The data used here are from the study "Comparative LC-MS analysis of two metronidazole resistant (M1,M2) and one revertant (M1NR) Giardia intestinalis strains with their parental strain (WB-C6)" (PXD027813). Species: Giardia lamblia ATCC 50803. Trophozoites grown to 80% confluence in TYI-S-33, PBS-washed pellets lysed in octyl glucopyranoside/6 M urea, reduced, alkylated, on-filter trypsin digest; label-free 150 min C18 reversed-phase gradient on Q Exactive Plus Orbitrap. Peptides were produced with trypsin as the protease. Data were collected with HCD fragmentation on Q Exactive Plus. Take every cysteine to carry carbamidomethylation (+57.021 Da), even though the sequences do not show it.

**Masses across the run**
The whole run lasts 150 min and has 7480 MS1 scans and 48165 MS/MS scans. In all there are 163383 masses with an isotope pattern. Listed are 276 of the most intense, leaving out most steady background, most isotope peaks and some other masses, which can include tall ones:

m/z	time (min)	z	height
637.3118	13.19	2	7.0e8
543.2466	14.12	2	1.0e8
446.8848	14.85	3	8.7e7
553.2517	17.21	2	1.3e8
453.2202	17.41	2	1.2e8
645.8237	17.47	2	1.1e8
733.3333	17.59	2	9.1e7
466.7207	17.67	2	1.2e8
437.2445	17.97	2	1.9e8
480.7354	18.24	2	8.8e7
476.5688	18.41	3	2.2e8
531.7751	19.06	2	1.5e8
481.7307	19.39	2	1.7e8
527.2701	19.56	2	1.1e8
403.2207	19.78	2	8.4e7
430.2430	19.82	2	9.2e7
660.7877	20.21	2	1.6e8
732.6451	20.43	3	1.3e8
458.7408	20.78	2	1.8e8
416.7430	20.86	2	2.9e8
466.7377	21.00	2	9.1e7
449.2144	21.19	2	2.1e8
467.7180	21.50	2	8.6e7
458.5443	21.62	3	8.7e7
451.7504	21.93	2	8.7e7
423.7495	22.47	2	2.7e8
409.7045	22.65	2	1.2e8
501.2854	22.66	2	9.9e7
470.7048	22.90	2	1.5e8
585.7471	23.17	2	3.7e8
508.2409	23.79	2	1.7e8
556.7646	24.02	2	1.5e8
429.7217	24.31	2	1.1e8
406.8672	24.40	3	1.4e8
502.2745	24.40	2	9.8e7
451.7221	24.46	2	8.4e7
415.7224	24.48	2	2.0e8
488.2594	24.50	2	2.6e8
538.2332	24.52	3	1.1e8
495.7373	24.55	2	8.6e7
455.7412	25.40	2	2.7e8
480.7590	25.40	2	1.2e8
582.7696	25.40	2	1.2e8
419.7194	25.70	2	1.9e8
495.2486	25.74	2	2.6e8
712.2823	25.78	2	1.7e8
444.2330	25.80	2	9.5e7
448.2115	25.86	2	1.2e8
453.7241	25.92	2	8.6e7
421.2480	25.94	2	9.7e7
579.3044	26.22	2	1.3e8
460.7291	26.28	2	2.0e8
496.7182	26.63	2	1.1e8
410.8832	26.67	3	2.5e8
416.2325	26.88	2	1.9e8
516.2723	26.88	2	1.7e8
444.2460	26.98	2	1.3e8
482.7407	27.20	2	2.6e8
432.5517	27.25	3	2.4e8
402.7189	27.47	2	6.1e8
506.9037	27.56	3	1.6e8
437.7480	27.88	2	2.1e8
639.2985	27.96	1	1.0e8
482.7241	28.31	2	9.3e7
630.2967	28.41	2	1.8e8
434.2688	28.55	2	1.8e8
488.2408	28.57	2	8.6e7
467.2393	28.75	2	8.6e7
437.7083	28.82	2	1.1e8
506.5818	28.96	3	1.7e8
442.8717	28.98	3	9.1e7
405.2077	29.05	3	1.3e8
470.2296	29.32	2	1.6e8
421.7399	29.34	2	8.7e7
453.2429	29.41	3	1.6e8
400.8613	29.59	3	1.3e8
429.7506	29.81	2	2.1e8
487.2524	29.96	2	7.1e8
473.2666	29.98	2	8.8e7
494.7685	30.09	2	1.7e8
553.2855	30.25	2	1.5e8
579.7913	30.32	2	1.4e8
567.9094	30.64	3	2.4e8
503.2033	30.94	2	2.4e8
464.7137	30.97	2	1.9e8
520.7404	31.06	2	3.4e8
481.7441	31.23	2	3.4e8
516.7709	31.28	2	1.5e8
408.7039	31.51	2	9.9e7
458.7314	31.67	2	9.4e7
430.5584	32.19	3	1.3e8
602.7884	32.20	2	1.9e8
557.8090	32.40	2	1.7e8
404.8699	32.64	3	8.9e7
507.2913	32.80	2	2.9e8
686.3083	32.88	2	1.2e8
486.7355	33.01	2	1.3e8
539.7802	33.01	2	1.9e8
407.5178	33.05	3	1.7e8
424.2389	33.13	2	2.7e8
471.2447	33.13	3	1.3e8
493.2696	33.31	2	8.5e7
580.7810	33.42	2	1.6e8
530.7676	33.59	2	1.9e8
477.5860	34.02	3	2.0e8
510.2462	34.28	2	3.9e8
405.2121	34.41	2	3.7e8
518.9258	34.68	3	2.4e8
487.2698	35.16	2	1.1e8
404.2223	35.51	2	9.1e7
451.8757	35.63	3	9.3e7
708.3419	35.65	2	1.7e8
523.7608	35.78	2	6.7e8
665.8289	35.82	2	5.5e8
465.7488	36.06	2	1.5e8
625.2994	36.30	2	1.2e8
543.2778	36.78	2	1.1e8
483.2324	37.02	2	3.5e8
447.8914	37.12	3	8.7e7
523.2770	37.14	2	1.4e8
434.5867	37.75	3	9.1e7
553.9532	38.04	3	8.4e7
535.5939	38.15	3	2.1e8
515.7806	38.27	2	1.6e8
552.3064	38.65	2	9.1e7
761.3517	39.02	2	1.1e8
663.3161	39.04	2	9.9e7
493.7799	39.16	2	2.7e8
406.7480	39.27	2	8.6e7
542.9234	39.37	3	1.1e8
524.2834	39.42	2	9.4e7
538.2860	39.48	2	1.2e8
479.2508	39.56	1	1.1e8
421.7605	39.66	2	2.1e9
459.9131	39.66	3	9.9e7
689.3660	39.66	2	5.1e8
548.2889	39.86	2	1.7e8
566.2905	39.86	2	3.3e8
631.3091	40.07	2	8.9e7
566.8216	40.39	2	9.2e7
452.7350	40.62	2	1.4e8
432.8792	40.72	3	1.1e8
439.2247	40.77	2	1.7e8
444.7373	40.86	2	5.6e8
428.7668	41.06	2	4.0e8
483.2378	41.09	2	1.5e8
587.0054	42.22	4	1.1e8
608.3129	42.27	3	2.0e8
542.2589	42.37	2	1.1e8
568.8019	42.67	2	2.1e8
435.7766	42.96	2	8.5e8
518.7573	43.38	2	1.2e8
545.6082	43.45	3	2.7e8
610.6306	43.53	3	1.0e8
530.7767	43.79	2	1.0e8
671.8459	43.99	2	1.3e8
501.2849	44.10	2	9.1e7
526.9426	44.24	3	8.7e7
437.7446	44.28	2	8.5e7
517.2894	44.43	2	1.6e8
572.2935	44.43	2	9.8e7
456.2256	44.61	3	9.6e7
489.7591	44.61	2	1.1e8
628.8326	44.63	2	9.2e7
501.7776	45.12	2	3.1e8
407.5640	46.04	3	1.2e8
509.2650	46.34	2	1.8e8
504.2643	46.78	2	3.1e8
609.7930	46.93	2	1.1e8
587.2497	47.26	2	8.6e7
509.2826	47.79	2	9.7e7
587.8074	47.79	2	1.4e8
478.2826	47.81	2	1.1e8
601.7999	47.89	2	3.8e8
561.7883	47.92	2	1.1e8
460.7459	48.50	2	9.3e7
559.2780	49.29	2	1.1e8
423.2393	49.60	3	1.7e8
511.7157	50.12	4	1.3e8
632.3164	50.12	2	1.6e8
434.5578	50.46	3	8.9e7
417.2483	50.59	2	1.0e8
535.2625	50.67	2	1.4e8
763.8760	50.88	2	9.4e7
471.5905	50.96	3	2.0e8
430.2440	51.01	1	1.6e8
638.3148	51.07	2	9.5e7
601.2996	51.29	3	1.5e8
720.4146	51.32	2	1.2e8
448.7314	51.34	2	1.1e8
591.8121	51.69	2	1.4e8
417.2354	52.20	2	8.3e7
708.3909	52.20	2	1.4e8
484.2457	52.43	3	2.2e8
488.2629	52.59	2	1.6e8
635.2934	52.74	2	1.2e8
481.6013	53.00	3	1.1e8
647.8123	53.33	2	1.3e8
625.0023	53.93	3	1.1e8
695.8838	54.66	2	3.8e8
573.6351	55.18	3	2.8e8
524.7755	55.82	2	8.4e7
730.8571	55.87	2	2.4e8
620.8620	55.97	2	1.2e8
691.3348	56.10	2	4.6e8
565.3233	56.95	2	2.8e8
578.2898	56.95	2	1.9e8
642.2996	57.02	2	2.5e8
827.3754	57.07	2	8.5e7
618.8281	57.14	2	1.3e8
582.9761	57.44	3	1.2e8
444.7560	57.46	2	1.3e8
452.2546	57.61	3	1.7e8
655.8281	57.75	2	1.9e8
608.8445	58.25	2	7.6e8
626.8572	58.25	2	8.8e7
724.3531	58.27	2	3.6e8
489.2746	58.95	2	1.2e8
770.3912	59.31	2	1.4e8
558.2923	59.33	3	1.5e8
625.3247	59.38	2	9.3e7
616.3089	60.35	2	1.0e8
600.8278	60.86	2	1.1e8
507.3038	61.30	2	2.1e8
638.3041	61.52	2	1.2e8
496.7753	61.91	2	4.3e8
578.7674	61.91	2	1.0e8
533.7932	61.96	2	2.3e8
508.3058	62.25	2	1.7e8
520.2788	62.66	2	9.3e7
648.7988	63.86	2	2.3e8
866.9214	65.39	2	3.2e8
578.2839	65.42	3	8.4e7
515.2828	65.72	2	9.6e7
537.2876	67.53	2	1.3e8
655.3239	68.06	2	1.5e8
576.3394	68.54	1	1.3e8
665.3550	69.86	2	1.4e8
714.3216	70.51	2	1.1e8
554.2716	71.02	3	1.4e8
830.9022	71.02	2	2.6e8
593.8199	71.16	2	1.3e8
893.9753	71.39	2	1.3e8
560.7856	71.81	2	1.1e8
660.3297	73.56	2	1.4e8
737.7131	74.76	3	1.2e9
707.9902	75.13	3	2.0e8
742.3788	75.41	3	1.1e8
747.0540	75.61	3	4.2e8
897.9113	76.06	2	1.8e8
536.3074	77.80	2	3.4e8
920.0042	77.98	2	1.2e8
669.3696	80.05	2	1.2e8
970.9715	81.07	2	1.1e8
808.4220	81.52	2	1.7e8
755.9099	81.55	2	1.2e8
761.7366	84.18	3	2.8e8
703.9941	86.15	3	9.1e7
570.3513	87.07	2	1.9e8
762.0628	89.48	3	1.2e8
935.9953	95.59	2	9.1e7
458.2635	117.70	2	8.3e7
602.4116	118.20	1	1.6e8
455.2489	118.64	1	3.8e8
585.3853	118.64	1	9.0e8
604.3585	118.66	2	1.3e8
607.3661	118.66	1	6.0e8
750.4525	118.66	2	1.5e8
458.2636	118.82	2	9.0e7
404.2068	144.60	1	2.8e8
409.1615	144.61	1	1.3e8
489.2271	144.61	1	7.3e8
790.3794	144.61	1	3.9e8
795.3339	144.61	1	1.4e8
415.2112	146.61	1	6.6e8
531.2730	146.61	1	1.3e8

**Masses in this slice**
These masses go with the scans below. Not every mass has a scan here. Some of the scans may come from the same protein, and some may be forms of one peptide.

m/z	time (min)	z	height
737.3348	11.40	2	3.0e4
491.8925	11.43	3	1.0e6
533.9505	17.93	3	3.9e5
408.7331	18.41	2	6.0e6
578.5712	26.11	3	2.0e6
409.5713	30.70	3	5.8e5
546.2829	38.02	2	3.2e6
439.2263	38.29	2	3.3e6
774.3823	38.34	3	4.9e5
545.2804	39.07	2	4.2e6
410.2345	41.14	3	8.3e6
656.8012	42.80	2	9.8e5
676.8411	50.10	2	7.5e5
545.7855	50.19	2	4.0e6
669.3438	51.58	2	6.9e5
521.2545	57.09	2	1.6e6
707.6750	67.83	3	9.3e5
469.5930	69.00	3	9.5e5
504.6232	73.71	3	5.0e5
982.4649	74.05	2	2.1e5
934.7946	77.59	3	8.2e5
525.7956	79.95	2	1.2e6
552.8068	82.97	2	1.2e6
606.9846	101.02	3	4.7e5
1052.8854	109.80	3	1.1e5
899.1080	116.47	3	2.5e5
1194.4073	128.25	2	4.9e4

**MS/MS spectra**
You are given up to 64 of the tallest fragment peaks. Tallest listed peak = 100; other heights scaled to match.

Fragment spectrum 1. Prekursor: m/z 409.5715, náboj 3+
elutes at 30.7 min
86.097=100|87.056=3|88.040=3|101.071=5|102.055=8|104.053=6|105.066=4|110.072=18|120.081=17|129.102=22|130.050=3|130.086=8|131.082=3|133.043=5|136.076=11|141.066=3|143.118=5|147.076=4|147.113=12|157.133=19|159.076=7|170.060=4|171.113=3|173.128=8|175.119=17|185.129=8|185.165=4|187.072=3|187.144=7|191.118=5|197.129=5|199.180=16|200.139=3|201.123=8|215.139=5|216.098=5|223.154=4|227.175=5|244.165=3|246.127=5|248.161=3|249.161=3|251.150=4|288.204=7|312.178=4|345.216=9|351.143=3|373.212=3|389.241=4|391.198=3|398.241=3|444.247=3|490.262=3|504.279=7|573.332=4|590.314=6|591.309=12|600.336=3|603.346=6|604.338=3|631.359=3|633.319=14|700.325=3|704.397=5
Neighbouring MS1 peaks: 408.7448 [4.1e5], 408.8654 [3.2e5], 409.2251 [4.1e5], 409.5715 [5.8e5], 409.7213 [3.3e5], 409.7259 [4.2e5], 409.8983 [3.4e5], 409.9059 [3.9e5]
Proposed sequence: KTVDPLVEPTK, 55%
Source protein: Cell division control protein CDC19 (GL50803_0017413, A8B8T1), if the peptide is right
Annotated peaks: 86.097 is imm(L/I); 88.040 is imm(D); 102.055 is imm(E); 129.102 is y1-H2O; 130.086 is y1-NH3; 147.113 is y1; 248.161 is y2; 345.216 is y3; 444.247 is b4; 573.332 is y5

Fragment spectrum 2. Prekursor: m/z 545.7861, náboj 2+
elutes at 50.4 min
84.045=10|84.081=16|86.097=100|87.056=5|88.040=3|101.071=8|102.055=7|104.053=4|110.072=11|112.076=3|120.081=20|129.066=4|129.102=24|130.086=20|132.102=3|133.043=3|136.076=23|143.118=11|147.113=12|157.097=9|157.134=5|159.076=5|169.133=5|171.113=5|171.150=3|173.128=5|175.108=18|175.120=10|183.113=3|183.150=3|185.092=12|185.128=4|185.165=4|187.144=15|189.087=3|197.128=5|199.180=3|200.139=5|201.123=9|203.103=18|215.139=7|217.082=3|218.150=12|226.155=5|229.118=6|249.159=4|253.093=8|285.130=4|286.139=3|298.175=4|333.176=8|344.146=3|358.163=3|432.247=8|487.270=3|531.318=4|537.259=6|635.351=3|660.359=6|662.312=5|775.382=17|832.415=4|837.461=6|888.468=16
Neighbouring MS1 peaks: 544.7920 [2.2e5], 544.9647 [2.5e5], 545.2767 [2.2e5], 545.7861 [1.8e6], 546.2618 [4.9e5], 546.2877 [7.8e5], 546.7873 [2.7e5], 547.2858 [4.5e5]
Proposed sequence: TTLDEVVDAK, 99%
Source protein: Ankyrin repeat protein 1 (GL50803_00102023, A8B9I9)
Annotated peaks: 84.045 is imm(E-H2O); 84.081 is imm(K-NH3); 86.097 is imm(L/I); 88.040 is imm(D); 102.055 is imm(E); 129.102 is y1-H2O; 130.086 is y1-NH3; 147.113 is y1; 175.108 is a2; 185.092 is b2-H2O; 187.144 is int. TL-CO; 197.128 is int. TL-H2O; 200.139 is y2-H2O; 201.123 is y2-NH3; 203.103 is b2; 215.139 is int. TL; 218.150 is y2; 229.118 is int. LD; 286.139 is int. VDA; 298.175 is b3-H2O; 333.176 is y3; 344.146 is int. DEV; 358.163 is int. LDE; 432.247 is y4; 531.318 is y5; 660.359 is y6; 775.382 is y7; 888.468 is y8

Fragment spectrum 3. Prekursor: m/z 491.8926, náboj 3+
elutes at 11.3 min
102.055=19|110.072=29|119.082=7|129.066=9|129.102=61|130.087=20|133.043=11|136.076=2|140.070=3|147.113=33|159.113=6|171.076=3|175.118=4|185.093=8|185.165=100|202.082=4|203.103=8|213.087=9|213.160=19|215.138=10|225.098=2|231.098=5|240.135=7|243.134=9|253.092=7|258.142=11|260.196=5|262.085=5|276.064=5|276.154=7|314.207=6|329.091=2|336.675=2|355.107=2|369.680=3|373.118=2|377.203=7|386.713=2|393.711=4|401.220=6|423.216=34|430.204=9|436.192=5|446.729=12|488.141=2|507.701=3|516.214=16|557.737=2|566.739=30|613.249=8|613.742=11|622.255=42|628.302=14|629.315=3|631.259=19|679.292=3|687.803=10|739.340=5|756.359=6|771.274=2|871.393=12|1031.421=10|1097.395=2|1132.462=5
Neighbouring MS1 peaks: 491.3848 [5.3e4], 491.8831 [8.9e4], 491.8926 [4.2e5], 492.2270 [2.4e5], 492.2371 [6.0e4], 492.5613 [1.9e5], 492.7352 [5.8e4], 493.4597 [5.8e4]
Proposed sequence: VIETCDQHNTEK, 99%
Source protein: Uncharacterized protein (GL50803_0023897, D3KHH9)
Annotated peaks: 102.055 is imm(E); 110.072 is imm(H); 129.102 is y1-H2O; 130.087 is y1-NH3; 133.043 is imm(C(cam)); 147.113 is y1; 185.165 is a2; 203.103 is int. ET-CO; 213.087 is int. ET-H2O; 213.160 is b2; 215.138 is int. IE-CO; 231.098 is int. ET; 243.134 is int. IE; 258.142 is y2-H2O; 262.085 is int. TC; 276.064 is int. CD; 276.154 is y2; 314.207 is a3; 369.680 is y6-H2O++; 377.203 is y3; 436.192 is y7++; 507.701 is y8-NH3++; 516.214 is y8++; 557.737 is y9-H2O++; 566.739 is y9++; 622.255 is y10-H2O++; 628.302 is y5; 631.259 is y10++; 679.292 is y11-NH3++; 687.803 is y11++; 739.340 is y6-NH3; 756.359 is y6; 871.393 is y7; 1031.421 is y8; 1132.462 is y9

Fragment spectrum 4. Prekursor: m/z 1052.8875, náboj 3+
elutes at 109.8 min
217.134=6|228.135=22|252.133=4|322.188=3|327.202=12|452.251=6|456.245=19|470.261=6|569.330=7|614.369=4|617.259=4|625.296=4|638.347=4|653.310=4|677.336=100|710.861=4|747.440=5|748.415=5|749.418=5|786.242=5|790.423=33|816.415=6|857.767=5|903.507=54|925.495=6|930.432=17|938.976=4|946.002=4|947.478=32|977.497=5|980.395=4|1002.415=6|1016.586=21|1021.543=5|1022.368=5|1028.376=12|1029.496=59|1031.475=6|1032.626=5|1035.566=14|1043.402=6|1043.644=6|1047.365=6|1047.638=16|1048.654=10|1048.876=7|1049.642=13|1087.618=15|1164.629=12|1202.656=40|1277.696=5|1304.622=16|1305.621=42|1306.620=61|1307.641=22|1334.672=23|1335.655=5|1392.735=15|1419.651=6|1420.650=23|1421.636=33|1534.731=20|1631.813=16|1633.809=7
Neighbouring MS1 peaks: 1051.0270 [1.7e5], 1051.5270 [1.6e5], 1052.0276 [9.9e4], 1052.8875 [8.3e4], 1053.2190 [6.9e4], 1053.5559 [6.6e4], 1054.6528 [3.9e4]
Proposed sequence: LHTETSNFVPATVTLENVDAIIIPGGFGSR selected as M+1, 90%
Source protein: CTP synthase (GL50803_0017587, E2RU94)
Annotated peaks: 452.251 is y9++; 456.245 is int. LENV; 470.261 is int. PATVT; 677.336 is y7; 790.423 is y8; 903.507 is y9; 930.432 is b8; 977.497 is b18++; 1016.586 is y10; 1029.496 is b9; 1087.618 is y11; 1202.656 is y12

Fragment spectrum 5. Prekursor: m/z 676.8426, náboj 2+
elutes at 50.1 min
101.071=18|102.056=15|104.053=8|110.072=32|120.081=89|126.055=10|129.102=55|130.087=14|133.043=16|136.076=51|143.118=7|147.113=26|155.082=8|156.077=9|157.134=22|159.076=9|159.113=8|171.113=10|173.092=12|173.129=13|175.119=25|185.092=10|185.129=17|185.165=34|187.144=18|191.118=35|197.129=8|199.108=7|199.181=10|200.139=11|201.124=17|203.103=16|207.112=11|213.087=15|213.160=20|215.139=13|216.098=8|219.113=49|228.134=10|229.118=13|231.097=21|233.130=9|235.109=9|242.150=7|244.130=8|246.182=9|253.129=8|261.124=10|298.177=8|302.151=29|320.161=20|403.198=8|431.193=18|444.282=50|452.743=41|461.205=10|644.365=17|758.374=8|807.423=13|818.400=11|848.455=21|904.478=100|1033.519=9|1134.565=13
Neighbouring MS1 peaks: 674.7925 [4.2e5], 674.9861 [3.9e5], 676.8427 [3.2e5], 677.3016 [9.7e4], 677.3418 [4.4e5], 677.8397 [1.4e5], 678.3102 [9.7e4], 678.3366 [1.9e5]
Proposed sequence: FATEPYAEPTVK, 99%
Source protein: Tubulin tyrosine ligase (GL50803_0095661, A8BXR8)
Annotated peaks: 102.056 is imm(E); 120.081 is imm(F); 129.102 is y1-H2O; 130.087 is y1-NH3; 136.076 is imm(Y); 147.113 is y1; 155.082 is int. AT-H2O; 171.113 is int. PT-CO; 173.092 is int. AT; 173.129 is int. TV-CO; 191.118 is a2; 199.108 is int. PT; 201.124 is int. TV; 203.103 is int. TE-CO; 207.112 is int. YA-CO; 213.087 is int. TE-H2O; 219.113 is b2; 231.097 is int. TE; 233.130 is int. PY-CO; 235.109 is int. YA; 246.182 is y2; 261.124 is int. PY; 298.177 is int. PTV; 302.151 is b3-H2O; 320.161 is b3; 431.193 is b4-H2O; 444.282 is y4; 452.743 is y8++; 461.205 is int. EPYA; 644.365 is y6; 807.423 is y7; 904.478 is y8; 1033.519 is y9; 1134.565 is y10

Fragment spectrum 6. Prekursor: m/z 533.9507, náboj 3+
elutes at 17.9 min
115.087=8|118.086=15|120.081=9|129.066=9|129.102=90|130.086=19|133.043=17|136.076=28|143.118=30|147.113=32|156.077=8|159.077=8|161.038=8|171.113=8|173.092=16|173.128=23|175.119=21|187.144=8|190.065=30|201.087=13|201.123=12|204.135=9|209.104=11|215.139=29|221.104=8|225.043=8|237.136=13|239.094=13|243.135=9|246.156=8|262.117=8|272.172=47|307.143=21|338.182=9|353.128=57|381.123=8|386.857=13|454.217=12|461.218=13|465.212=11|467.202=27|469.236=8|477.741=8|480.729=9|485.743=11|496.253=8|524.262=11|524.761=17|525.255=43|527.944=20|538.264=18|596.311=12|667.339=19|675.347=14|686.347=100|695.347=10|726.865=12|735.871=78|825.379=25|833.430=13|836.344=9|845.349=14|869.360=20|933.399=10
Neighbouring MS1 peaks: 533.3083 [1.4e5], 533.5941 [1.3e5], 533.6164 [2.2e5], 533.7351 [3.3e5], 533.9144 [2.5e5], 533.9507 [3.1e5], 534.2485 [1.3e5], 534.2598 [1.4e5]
Proposed sequence: KPTRPAGDTPLGTCK selected as M+1, 80%
Source protein: Cell division control protein CDC19 (GL50803_0017413, A8B8T1), if the peptide is right
Annotated peaks: 129.102 is y1-H2O; 130.086 is y1-NH3; 133.043 is imm(C(cam)); 147.113 is y1; 307.143 is y2; 338.182 is y6++; 465.212 is y4; 527.944 is p-NH3+++; 675.347 is y6; 726.865 is b14++; 735.871 is y14++

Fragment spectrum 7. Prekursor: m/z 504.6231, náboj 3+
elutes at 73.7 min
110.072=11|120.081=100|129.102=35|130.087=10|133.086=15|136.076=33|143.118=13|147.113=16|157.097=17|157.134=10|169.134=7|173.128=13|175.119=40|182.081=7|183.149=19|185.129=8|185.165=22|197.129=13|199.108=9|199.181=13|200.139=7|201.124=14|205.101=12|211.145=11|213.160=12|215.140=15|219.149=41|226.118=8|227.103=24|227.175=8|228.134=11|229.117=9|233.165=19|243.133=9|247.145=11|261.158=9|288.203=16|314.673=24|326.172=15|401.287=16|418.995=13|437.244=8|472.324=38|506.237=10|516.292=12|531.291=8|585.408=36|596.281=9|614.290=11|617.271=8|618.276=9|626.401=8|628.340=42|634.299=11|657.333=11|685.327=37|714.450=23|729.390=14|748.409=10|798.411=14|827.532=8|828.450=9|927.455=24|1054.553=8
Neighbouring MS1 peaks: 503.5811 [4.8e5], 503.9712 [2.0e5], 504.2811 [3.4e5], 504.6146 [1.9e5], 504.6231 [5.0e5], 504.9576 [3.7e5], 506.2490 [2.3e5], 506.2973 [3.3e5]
Proposed sequence: RPDGSTALEIALLR, 99%
Source protein: Ankyrin repeat protein 1 (GL50803_00102023, A8B9I9)
Annotated peaks: 175.119 is y1; 288.203 is y2; 401.287 is y3; 472.324 is y4; 585.408 is y5; 596.281 is b6-H2O; 614.290 is b6; 657.333 is a7; 685.327 is b7; 714.450 is y6; 798.411 is b8; 827.532 is y7; 927.455 is b9

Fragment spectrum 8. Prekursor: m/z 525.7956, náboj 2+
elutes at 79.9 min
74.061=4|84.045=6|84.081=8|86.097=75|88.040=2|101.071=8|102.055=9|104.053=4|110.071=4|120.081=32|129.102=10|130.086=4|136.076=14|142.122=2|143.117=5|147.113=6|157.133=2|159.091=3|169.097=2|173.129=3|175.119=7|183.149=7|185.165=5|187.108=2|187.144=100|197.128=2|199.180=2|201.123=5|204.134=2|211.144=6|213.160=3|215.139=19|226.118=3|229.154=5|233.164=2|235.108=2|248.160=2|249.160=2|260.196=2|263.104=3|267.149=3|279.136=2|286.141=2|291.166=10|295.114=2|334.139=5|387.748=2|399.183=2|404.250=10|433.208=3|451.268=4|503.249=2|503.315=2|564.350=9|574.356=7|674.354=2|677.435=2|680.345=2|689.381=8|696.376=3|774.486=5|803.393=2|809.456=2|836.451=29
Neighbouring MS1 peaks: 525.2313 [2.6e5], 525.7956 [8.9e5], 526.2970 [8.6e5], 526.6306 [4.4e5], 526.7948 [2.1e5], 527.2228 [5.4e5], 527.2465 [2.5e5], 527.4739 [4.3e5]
Proposed sequence: TIFDAVLSGK, 99%
Source protein: Cell division control protein CDC19 (GL50803_0017413, A8B8T1)
Annotated peaks: 74.061 is a1; 84.081 is imm(K-NH3); 86.097 is imm(L/I); 88.040 is imm(D); 120.081 is imm(F); 129.102 is y1-H2O; 130.086 is y1-NH3; 147.113 is y1; 173.129 is int. LS-CO; 185.165 is int. VL-CO; 187.108 is y2-NH3; 187.144 is a2; 197.128 is b2-H2O; 201.123 is int. LS; 204.134 is y2; 213.160 is int. VL; 215.139 is b2; 235.108 is int. FD-CO; 263.104 is int. FD; 286.141 is int. DAV; 291.166 is y3; 334.139 is int. FDA; 404.250 is y4; 433.208 is int. FDAV; 503.315 is y5; 574.356 is y6; 689.381 is y7; 836.451 is y8

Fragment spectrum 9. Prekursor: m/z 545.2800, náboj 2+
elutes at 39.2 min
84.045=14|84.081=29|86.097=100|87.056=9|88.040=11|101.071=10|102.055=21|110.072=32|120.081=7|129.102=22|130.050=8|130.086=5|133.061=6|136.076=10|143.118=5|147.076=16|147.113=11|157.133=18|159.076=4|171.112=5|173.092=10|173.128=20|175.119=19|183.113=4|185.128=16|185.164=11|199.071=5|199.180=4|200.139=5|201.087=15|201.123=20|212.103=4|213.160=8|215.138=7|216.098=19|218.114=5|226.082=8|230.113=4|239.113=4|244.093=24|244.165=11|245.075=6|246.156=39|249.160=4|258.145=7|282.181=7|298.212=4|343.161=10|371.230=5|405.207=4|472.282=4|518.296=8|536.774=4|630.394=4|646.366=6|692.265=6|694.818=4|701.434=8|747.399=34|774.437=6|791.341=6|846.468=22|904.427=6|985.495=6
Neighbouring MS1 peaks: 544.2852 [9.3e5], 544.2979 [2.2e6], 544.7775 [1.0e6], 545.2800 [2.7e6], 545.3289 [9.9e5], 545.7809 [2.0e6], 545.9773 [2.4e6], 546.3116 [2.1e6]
Proposed sequence: NEVTQLTER, 99%
Source protein: Ankyrin repeat protein 1 (GL50803_00102023, A8B9I9)
Annotated peaks: 84.045 is imm(E-H2O); 86.097 is imm(L/I); 87.056 is a1; 101.071 is imm(Q); 102.055 is imm(E); 175.119 is y1; 216.098 is a2; 226.082 is b2-H2O; 244.093 is b2; 343.161 is b3; 405.207 is y3; 518.296 is y4; 747.399 is y6; 846.468 is y7

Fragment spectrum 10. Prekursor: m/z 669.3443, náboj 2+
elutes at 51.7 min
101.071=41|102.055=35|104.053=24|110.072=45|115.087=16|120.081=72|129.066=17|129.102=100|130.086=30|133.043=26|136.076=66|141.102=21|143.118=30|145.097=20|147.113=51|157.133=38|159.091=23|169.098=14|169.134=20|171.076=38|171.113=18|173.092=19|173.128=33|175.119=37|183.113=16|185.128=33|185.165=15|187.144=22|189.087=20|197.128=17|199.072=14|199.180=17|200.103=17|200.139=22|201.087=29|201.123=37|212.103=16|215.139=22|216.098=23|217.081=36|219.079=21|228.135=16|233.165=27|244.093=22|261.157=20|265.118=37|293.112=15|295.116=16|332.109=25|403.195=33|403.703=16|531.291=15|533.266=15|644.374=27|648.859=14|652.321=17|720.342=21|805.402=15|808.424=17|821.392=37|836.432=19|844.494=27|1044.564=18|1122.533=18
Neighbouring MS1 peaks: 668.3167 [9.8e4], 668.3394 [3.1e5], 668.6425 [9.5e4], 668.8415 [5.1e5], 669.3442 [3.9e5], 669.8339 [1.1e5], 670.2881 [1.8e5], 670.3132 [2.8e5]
Proposed sequence: EYAESIIQAGQK selected as M+1, 50%
Source protein: Tubulin tyrosine ligase (GL50803_0095661, A8BXR8), if the peptide is right
Annotated peaks: 101.071 is imm(Q); 102.055 is a1; 129.102 is y1-H2O; 130.086 is y1-NH3; 136.076 is imm(Y); 147.113 is y1; 265.118 is a2; 293.112 is b2; 531.291 is y5; 644.374 is y6; 844.494 is y8; 1044.564 is y10

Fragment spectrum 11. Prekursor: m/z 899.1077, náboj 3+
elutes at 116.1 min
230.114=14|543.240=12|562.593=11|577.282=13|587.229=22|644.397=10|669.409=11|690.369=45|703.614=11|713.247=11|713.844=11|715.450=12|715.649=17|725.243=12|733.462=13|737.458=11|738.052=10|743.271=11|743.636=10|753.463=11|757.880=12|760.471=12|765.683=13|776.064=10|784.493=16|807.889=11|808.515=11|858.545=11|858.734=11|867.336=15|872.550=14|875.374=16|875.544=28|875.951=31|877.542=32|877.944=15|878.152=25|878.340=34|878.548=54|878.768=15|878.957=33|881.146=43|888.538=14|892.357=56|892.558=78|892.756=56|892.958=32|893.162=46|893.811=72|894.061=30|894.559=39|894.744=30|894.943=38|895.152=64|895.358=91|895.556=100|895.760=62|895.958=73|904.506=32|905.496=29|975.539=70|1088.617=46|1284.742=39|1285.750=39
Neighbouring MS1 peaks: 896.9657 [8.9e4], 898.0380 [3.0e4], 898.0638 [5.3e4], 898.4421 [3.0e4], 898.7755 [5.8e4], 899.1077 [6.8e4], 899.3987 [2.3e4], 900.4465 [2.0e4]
Proposed sequence: DATSTEFDPETTNPVIATIISEDVK selected as M+2, 90%
Source protein: CTP synthase (GL50803_0017587, E2RU94)
Annotated peaks: 577.282 is y5; 587.229 is b6-H2O; 690.369 is y6; 867.336 is b8; 892.756 is p-NH3+++; 904.506 is y8; 975.539 is y9; 1088.617 is y10; 1284.742 is y12; 1285.750 is y12 isotope

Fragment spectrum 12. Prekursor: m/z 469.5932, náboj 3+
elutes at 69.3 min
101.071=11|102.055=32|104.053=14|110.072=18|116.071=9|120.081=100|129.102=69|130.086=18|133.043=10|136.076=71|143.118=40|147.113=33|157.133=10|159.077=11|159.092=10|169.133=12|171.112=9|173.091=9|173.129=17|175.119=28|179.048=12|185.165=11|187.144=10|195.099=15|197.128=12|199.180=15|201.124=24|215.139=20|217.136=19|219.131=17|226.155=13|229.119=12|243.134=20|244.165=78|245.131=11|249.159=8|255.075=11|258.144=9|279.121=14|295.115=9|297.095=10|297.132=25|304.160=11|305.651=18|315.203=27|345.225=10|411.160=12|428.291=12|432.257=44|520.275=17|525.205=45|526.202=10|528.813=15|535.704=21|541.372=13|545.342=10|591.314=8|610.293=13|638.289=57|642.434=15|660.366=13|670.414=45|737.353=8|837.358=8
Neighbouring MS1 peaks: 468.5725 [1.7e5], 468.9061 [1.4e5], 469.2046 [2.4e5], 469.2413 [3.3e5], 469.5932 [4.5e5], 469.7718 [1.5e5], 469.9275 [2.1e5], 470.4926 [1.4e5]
Proposed sequence: SDHANIVELLAPK, 99%
Source protein: Ankyrin repeat protein 1 (GL50803_00102023, A8B9I9)
Annotated peaks: 102.055 is imm(E); 110.072 is imm(H); 129.102 is y1-H2O; 130.086 is y1-NH3; 147.113 is y1; 226.155 is y2-H2O; 244.165 is y2; 315.203 is y3; 411.160 is b4; 428.291 is y4; 525.205 is b5; 541.372 is y5; 610.293 is a6; 638.289 is b6; 660.366 is y12++; 670.414 is y6; 737.353 is b7

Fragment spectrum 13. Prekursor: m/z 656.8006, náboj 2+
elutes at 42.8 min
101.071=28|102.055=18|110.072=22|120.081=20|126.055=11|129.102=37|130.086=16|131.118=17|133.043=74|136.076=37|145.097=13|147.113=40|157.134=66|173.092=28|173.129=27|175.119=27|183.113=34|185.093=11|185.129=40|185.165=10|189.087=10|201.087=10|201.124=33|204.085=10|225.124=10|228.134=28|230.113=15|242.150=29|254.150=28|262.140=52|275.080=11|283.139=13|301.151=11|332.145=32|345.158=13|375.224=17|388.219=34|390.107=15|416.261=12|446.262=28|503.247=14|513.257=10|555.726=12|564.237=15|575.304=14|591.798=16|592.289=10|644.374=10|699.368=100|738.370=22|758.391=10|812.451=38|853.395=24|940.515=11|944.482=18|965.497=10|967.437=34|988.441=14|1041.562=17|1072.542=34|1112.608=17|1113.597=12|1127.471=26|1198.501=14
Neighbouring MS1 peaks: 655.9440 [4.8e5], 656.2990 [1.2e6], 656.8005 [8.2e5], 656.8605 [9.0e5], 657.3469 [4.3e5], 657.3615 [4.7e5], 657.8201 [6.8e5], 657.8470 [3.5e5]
Proposed sequence: LACNDYEAIDK selected as M+1, 99%
Source protein: Cell division control protein CDC19 (GL50803_0017413, A8B8T1)
Annotated peaks: 102.055 is imm(E); 129.102 is y1-H2O; 130.086 is y1-NH3; 133.043 is imm(C(cam)); 136.076 is imm(Y); 147.113 is y1; 157.134 is a2; 185.129 is b2; 262.140 is y2; 345.158 is b3; 375.224 is y3; 390.107 is int. CND; 446.262 is y4; 555.726 is y9-NH3++; 564.237 is y9++; 575.304 is y5; 738.370 is y6; 853.395 is y7; 967.437 is y8; 1127.471 is y9; 1198.501 is y10

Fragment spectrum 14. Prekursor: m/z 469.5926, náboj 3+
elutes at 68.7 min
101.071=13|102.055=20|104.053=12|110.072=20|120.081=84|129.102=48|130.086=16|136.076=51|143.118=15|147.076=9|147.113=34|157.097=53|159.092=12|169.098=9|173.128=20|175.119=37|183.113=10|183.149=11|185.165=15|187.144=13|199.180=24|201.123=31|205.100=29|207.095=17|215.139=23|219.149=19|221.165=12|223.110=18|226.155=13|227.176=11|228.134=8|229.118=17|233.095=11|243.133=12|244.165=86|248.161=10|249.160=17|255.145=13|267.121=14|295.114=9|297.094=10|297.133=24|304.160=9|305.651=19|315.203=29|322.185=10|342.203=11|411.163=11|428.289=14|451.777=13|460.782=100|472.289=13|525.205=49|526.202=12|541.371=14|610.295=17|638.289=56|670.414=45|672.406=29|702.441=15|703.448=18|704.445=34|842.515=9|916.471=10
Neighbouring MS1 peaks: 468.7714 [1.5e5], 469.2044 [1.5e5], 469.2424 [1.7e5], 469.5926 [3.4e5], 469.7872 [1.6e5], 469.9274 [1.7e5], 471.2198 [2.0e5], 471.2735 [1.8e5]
The same precursor as scan 12. The peaks in common include scan 12's b5, b6, y1, y2, y3, y4, y5 and y6.
Proposed sequence: SDHANIVELLAPK, 99%
Source protein: Ankyrin repeat protein 1 (GL50803_00102023, A8B9I9)
Annotated peaks: 102.055 is imm(E); 110.072 is imm(H); 129.102 is y1-H2O; 130.086 is y1-NH3; 147.113 is y1; 226.155 is y2-H2O; 244.165 is y2; 315.203 is y3; 342.203 is int. IVE; 411.163 is b4; 428.289 is y4; 525.205 is b5; 541.371 is y5; 610.295 is a6; 638.289 is b6; 670.414 is y6

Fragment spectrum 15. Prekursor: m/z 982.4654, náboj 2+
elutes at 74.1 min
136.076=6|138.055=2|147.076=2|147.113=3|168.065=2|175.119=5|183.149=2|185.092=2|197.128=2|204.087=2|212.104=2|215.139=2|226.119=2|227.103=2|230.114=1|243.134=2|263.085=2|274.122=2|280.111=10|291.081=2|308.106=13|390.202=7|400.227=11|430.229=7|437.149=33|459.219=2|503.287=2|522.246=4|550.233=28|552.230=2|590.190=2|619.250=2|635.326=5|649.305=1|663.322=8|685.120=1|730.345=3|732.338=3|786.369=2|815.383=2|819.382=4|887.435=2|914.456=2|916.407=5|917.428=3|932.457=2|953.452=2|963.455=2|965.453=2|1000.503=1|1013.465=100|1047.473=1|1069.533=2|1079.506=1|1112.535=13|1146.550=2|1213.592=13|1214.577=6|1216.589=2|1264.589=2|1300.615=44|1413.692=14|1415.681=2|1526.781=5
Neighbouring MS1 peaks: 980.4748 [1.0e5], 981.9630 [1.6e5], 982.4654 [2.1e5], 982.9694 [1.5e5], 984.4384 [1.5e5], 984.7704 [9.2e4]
Proposed sequence: CFELISTVPGENSEPQR selected as M+1, 99%
Source protein: CTP synthase (GL50803_0017587, E2RU94)
Annotated peaks: 175.119 is y1; 197.128 is int. VP; 215.139 is int. EL-CO; 226.119 is int. PQ; 227.103 is int. EP; 243.134 is int. EL; 280.111 is a2; 308.106 is b2; 390.202 is int. FEL; 400.227 is y3; 437.149 is b3; 503.287 is int. FELI; 550.233 is b4; 635.326 is a5; 663.322 is b5; 730.345 is y6; 732.338 is b6-H2O; 916.407 is y8; 932.457 is b8-H2O; 1013.465 is y9; 1112.535 is y10; 1213.592 is y11; 1300.615 is y12; 1413.692 is y13; 1526.781 is y14

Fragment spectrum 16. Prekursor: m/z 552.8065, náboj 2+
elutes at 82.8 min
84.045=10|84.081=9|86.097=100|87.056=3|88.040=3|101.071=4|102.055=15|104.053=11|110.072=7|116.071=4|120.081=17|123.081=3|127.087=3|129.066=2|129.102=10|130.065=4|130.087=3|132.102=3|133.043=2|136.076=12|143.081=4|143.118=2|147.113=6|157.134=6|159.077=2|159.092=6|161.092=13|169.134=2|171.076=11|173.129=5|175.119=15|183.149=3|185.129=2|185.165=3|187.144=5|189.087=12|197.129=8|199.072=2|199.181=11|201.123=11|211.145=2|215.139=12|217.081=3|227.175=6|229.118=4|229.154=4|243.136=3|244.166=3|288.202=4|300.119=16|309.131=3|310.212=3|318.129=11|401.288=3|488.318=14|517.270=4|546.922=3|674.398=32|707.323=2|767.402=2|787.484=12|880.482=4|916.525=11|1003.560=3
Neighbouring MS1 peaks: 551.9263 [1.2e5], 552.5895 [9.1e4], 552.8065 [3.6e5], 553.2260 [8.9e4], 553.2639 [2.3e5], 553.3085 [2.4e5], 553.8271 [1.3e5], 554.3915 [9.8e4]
Proposed sequence: TSEIWSLIR, 99%
Source protein: Ankyrin repeat protein 1 (GL50803_00102023, A8B9I9)
Annotated peaks: 84.045 is imm(E-H2O); 86.097 is imm(L/I); 102.055 is imm(E); 159.092 is imm(W); 161.092 is a2; 171.076 is b2-H2O; 173.129 is int. SL-CO; 175.119 is y1; 189.087 is b2; 199.072 is int. SE-H2O; 199.181 is int. LI-CO; 201.123 is int. SL; 215.139 is int. EI-CO; 217.081 is int. SE; 227.175 is int. LI; 243.136 is int. EI; 288.202 is y2; 300.119 is b3-H2O; 318.129 is b3; 401.288 is y3; 488.318 is y4; 674.398 is y5; 787.484 is y6; 916.525 is y7; 1003.560 is y8

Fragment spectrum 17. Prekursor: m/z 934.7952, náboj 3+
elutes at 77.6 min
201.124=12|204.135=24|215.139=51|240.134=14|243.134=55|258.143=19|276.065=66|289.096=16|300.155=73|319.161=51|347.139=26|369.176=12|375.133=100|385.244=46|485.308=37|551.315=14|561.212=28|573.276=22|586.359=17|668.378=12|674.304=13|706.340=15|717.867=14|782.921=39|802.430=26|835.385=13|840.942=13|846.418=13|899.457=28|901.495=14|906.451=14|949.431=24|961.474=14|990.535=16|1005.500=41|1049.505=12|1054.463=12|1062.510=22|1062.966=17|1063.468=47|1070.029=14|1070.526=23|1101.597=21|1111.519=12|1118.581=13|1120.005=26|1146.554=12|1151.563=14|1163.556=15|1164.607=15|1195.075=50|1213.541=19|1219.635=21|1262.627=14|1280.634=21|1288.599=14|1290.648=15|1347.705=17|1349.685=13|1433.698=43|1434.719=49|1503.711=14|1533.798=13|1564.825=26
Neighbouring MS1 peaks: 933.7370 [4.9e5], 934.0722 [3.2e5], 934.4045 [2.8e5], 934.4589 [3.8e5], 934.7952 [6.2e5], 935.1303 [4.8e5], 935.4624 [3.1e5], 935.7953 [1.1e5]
Proposed sequence: LEGISYEAQMDPTQHSLVSETPLQK selected as M+1, 99%
Source protein: Cell division control protein CDC19 (GL50803_0017413, A8B8T1)
Annotated peaks: 215.139 is a2; 243.134 is b2; 258.143 is y2-NH3; 300.155 is b3; 375.133 is int. QMD; 485.308 is y4; 551.315 is y10++; 586.359 is y5; 782.921 is y14++; 802.430 is y7; 901.495 is y8; 961.474 is y17-NH3++; 1005.500 is y18++; 1070.029 is y19++; 1070.526 is y19++ isotope; 1101.597 is y10; 1151.563 is y20++; 1195.075 is y21++; 1349.685 is y12-NH3; 1564.825 is y14

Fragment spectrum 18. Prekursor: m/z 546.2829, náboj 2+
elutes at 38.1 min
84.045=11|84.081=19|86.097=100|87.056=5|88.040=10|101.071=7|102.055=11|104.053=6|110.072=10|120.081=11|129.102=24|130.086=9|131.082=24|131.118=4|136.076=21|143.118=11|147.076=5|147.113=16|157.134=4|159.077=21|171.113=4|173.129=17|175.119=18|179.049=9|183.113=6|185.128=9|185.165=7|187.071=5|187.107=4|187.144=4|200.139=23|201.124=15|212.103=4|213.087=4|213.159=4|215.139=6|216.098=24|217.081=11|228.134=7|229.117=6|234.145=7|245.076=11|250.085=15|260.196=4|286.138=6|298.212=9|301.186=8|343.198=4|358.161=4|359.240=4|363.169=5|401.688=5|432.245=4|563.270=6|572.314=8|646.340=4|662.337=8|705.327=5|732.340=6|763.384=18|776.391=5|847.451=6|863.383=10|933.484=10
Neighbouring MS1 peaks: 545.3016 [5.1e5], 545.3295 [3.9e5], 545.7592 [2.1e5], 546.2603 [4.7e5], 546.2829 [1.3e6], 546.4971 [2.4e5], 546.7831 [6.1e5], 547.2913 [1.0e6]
Proposed sequence: SAGLTVDDVSK, 99%
Source protein: Ankyrin repeat protein 1 (GL50803_00102023, A8B9I9)
Annotated peaks: 84.081 is imm(K-NH3); 86.097 is imm(L/I); 88.040 is imm(D); 129.102 is y1-H2O; 130.086 is y1-NH3; 131.082 is a2; 147.113 is y1; 159.077 is b2; 216.098 is b3; 234.145 is y2; 343.198 is int. AGLT; 563.270 is y5; 662.337 is y6; 763.384 is y7; 933.484 is y9

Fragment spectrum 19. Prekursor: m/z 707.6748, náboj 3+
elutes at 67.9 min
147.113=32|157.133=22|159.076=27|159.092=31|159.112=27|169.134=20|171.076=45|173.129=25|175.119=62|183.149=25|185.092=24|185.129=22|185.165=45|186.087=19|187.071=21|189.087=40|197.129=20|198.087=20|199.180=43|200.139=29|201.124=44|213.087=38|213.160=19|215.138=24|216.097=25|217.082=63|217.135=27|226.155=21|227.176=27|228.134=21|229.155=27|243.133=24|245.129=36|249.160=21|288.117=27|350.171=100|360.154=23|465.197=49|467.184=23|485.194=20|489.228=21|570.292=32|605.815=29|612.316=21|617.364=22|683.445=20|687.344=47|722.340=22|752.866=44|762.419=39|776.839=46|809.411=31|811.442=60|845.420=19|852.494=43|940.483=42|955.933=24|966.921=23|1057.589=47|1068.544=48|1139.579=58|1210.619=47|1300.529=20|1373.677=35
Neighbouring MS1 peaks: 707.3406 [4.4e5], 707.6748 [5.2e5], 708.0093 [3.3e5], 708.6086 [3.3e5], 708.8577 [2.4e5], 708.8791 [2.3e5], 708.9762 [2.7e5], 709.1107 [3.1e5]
Proposed sequence: TDGGTALMYAAQEGHTEIVR selected as M+1, 99%
Source protein: Ankyrin repeat protein 1 (GL50803_00102023, A8B9I9)
Annotated peaks: 175.119 is y1; 189.087 is a2; 198.087 is int. GGT-H2O; 216.097 is int. GGT; 217.082 is b2; 485.194 is b6-H2O; 570.292 is y10++; 605.815 is y11++; 617.364 is y5; 687.344 is y12++; 752.866 is y13++; 809.411 is y14++; 811.442 is y7; 940.483 is y8; 1068.544 is y9; 1139.579 is y10; 1210.619 is y11; 1373.677 is y12

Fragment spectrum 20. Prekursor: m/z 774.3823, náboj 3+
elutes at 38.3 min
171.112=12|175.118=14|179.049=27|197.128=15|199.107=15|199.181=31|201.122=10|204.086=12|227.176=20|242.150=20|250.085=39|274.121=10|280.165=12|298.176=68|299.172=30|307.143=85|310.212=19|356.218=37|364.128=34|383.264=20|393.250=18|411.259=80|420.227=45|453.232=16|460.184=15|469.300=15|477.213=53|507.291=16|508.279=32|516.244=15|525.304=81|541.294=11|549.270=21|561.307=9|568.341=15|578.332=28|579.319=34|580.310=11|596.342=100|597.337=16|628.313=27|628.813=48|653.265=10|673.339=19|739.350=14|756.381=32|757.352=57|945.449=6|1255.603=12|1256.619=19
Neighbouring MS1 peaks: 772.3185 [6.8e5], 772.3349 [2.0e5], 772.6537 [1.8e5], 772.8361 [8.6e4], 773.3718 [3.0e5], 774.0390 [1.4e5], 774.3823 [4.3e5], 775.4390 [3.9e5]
Proposed sequence: not identified

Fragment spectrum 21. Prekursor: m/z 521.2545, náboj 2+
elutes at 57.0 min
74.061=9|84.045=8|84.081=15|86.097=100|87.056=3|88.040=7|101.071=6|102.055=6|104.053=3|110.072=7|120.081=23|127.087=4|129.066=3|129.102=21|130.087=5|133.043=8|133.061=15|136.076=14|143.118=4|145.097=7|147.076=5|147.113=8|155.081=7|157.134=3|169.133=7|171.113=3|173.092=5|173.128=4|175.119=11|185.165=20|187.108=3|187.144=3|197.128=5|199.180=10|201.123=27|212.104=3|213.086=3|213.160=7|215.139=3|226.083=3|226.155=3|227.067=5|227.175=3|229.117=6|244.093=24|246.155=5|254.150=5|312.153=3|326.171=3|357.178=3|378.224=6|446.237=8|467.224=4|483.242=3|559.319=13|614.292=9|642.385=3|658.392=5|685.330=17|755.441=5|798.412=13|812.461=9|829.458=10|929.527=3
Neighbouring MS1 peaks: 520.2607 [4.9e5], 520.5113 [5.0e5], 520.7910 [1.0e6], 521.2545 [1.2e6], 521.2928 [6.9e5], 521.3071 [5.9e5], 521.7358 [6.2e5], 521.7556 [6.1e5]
Proposed sequence: DQLAFYER, 99%
Source protein: Ankyrin repeat protein 1 (GL50803_00102023, A8B9I9)
Annotated peaks: 84.045 is imm(E-H2O); 86.097 is imm(L/I); 88.040 is a1; 101.071 is imm(Q); 102.055 is imm(E); 120.081 is imm(F); 136.076 is imm(Y); 175.119 is y1; 226.083 is b2-H2O; 227.067 is b2-NH3; 244.093 is b2; 357.178 is b3; 467.224 is y3; 614.292 is y4; 685.330 is y5; 798.412 is y6
Another precursor seems to contribute: DLGPVIAEAR, charge 2, m/z 520.79; its peaks: 229.117 is b2; 246.155 is y2; 446.237 is y4; 559.319 is y5; 658.392 is y6; 755.441 is y7; 812.461 is y8

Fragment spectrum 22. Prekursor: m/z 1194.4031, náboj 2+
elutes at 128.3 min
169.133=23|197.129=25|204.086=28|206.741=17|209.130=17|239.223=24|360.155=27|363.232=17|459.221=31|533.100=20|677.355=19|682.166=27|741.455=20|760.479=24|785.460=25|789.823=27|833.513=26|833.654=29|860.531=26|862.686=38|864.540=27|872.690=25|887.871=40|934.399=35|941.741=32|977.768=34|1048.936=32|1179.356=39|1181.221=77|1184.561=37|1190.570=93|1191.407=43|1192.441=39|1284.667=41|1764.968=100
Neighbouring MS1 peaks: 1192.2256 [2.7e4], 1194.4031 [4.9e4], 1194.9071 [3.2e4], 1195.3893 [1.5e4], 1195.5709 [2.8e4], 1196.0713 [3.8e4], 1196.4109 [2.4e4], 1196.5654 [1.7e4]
Proposed sequence: unidentified

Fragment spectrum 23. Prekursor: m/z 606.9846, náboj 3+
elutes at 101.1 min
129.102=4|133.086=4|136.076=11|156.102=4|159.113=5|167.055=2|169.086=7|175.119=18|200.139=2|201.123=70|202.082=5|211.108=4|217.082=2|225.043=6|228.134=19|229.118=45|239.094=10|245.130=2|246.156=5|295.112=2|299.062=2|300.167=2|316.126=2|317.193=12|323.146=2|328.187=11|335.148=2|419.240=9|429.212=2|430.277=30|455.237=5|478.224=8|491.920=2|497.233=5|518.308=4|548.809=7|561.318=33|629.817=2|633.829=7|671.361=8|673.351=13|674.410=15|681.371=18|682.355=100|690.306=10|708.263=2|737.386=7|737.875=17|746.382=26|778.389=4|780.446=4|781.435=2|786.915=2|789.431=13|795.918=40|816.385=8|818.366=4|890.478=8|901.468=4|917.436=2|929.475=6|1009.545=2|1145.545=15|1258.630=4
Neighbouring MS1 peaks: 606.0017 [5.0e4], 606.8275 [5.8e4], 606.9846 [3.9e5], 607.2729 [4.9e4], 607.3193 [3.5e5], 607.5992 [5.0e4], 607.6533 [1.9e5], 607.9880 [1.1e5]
Proposed sequence: DKRSHEGYTALMLAAR, 80%
Source protein: Ankyrin repeat protein 2 (GL50803_0015412, A8BH29), if the peptide is right
Annotated peaks: 136.076 is imm(Y); 175.119 is y1; 246.156 is y2; 300.167 is y3-NH3; 317.193 is y3; 430.277 is y4; 478.224 is b8-H2O++; 561.318 is y5; 629.817 is b11++; 674.410 is y6; 778.389 is b14-H2O++; 1009.545 is y9; 1145.545 is b10; 1258.630 is b11
Another precursor seems to contribute: SNNLPNGLDLVYVPFR, charge 3, m/z 606.66; its peaks: 202.082 is b2; 316.126 is b3; 419.240 is y3; 429.212 is b4; 518.308 is y4; 681.371 is y5

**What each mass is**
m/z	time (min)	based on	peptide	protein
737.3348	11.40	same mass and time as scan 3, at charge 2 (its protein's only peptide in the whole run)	VIETCDQHNTEK	Uncharacterized protein (D3KHH9) (rests on one peptide)
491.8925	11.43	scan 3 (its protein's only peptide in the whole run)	VIETCDQHNTEK	Uncharacterized protein (D3KHH9) (rests on one peptide)
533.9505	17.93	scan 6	KPTRPAGDTPLGTCK selected as M+1 (uncertain)	Cell division control protein CDC19 (A8B8T1), if the peptide is right
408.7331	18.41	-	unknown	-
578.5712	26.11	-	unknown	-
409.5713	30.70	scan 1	KTVDPLVEPTK (uncertain)	Cell division control protein CDC19 (A8B8T1), if the peptide is right
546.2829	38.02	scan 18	SAGLTVDDVSK	Ankyrin repeat protein 1 (A8B9I9)
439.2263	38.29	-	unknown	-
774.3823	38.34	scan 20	unknown	-
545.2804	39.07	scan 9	NEVTQLTER	Ankyrin repeat protein 1 (A8B9I9)
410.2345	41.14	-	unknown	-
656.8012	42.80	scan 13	LACNDYEAIDK selected as M+1	Cell division control protein CDC19 (A8B8T1)
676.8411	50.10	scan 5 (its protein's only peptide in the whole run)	FATEPYAEPTVK	Tubulin tyrosine ligase (A8BXR8) (rests on one peptide)
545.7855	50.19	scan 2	TTLDEVVDAK	Ankyrin repeat protein 1 (A8B9I9)
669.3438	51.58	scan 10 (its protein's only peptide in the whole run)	EYAESIIQAGQK selected as M+1 (uncertain)	Tubulin tyrosine ligase (A8BXR8), if the peptide is right (rests on one peptide)
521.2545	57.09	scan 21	DQLAFYER	Ankyrin repeat protein 1 (A8B9I9)
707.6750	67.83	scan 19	TDGGTALMYAAQEGHTEIVR selected as M+1	Ankyrin repeat protein 1 (A8B9I9)
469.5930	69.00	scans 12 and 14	SDHANIVELLAPK	Ankyrin repeat protein 1 (A8B9I9)
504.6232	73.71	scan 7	RPDGSTALEIALLR	Ankyrin repeat protein 1 (A8B9I9)
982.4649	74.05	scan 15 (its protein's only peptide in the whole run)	CFELISTVPGENSEPQR selected as M+1	CTP synthase (E2RU94) (rests on one peptide)
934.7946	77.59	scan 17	LEGISYEAQMDPTQHSLVSETPLQK selected as M+1	Cell division control protein CDC19 (A8B8T1)
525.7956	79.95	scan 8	TIFDAVLSGK	Cell division control protein CDC19 (A8B8T1)
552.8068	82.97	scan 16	TSEIWSLIR	Ankyrin repeat protein 1 (A8B9I9)
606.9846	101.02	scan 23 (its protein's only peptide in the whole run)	DKRSHEGYTALMLAAR (uncertain)	Ankyrin repeat protein 2 (A8BH29), if the peptide is right (rests on one peptide)
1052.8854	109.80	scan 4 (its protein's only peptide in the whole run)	LHTETSNFVPATVTLENVDAIIIPGGFGSR selected as M+1	CTP synthase (E2RU94) (rests on one peptide)
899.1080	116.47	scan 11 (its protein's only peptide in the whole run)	DATSTEFDPETTNPVIATIISEDVK selected as M+2	CTP synthase (E2RU94) (rests on one peptide)
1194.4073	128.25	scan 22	unknown	-

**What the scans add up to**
- Scans 2, 7, 9, 12, 14, 16, 18, 19 and 21: 8 peptides of Ankyrin repeat protein 1 (GL50803_00102023, A8B9I9). These scans cover residues 152-162, 271-278, 338-347, 394-402, 517-530, 647-666, 758-770 and 825-833 of its 837 residues.
- Scans 4, 11 and 15: 3 peptides of CTP synthase (GL50803_0017587, E2RU94). These scans cover residues 129-145, 404-433 and 475-499 of its 620 residues.
- Scans 8, 13 and 17: 3 peptides of Cell division control protein CDC19 (GL50803_0017413, A8B8T1). These scans cover residues 111-121, 253-277 and 466-475 of its 1317 residues. Scans 1 and 6 may belong here too.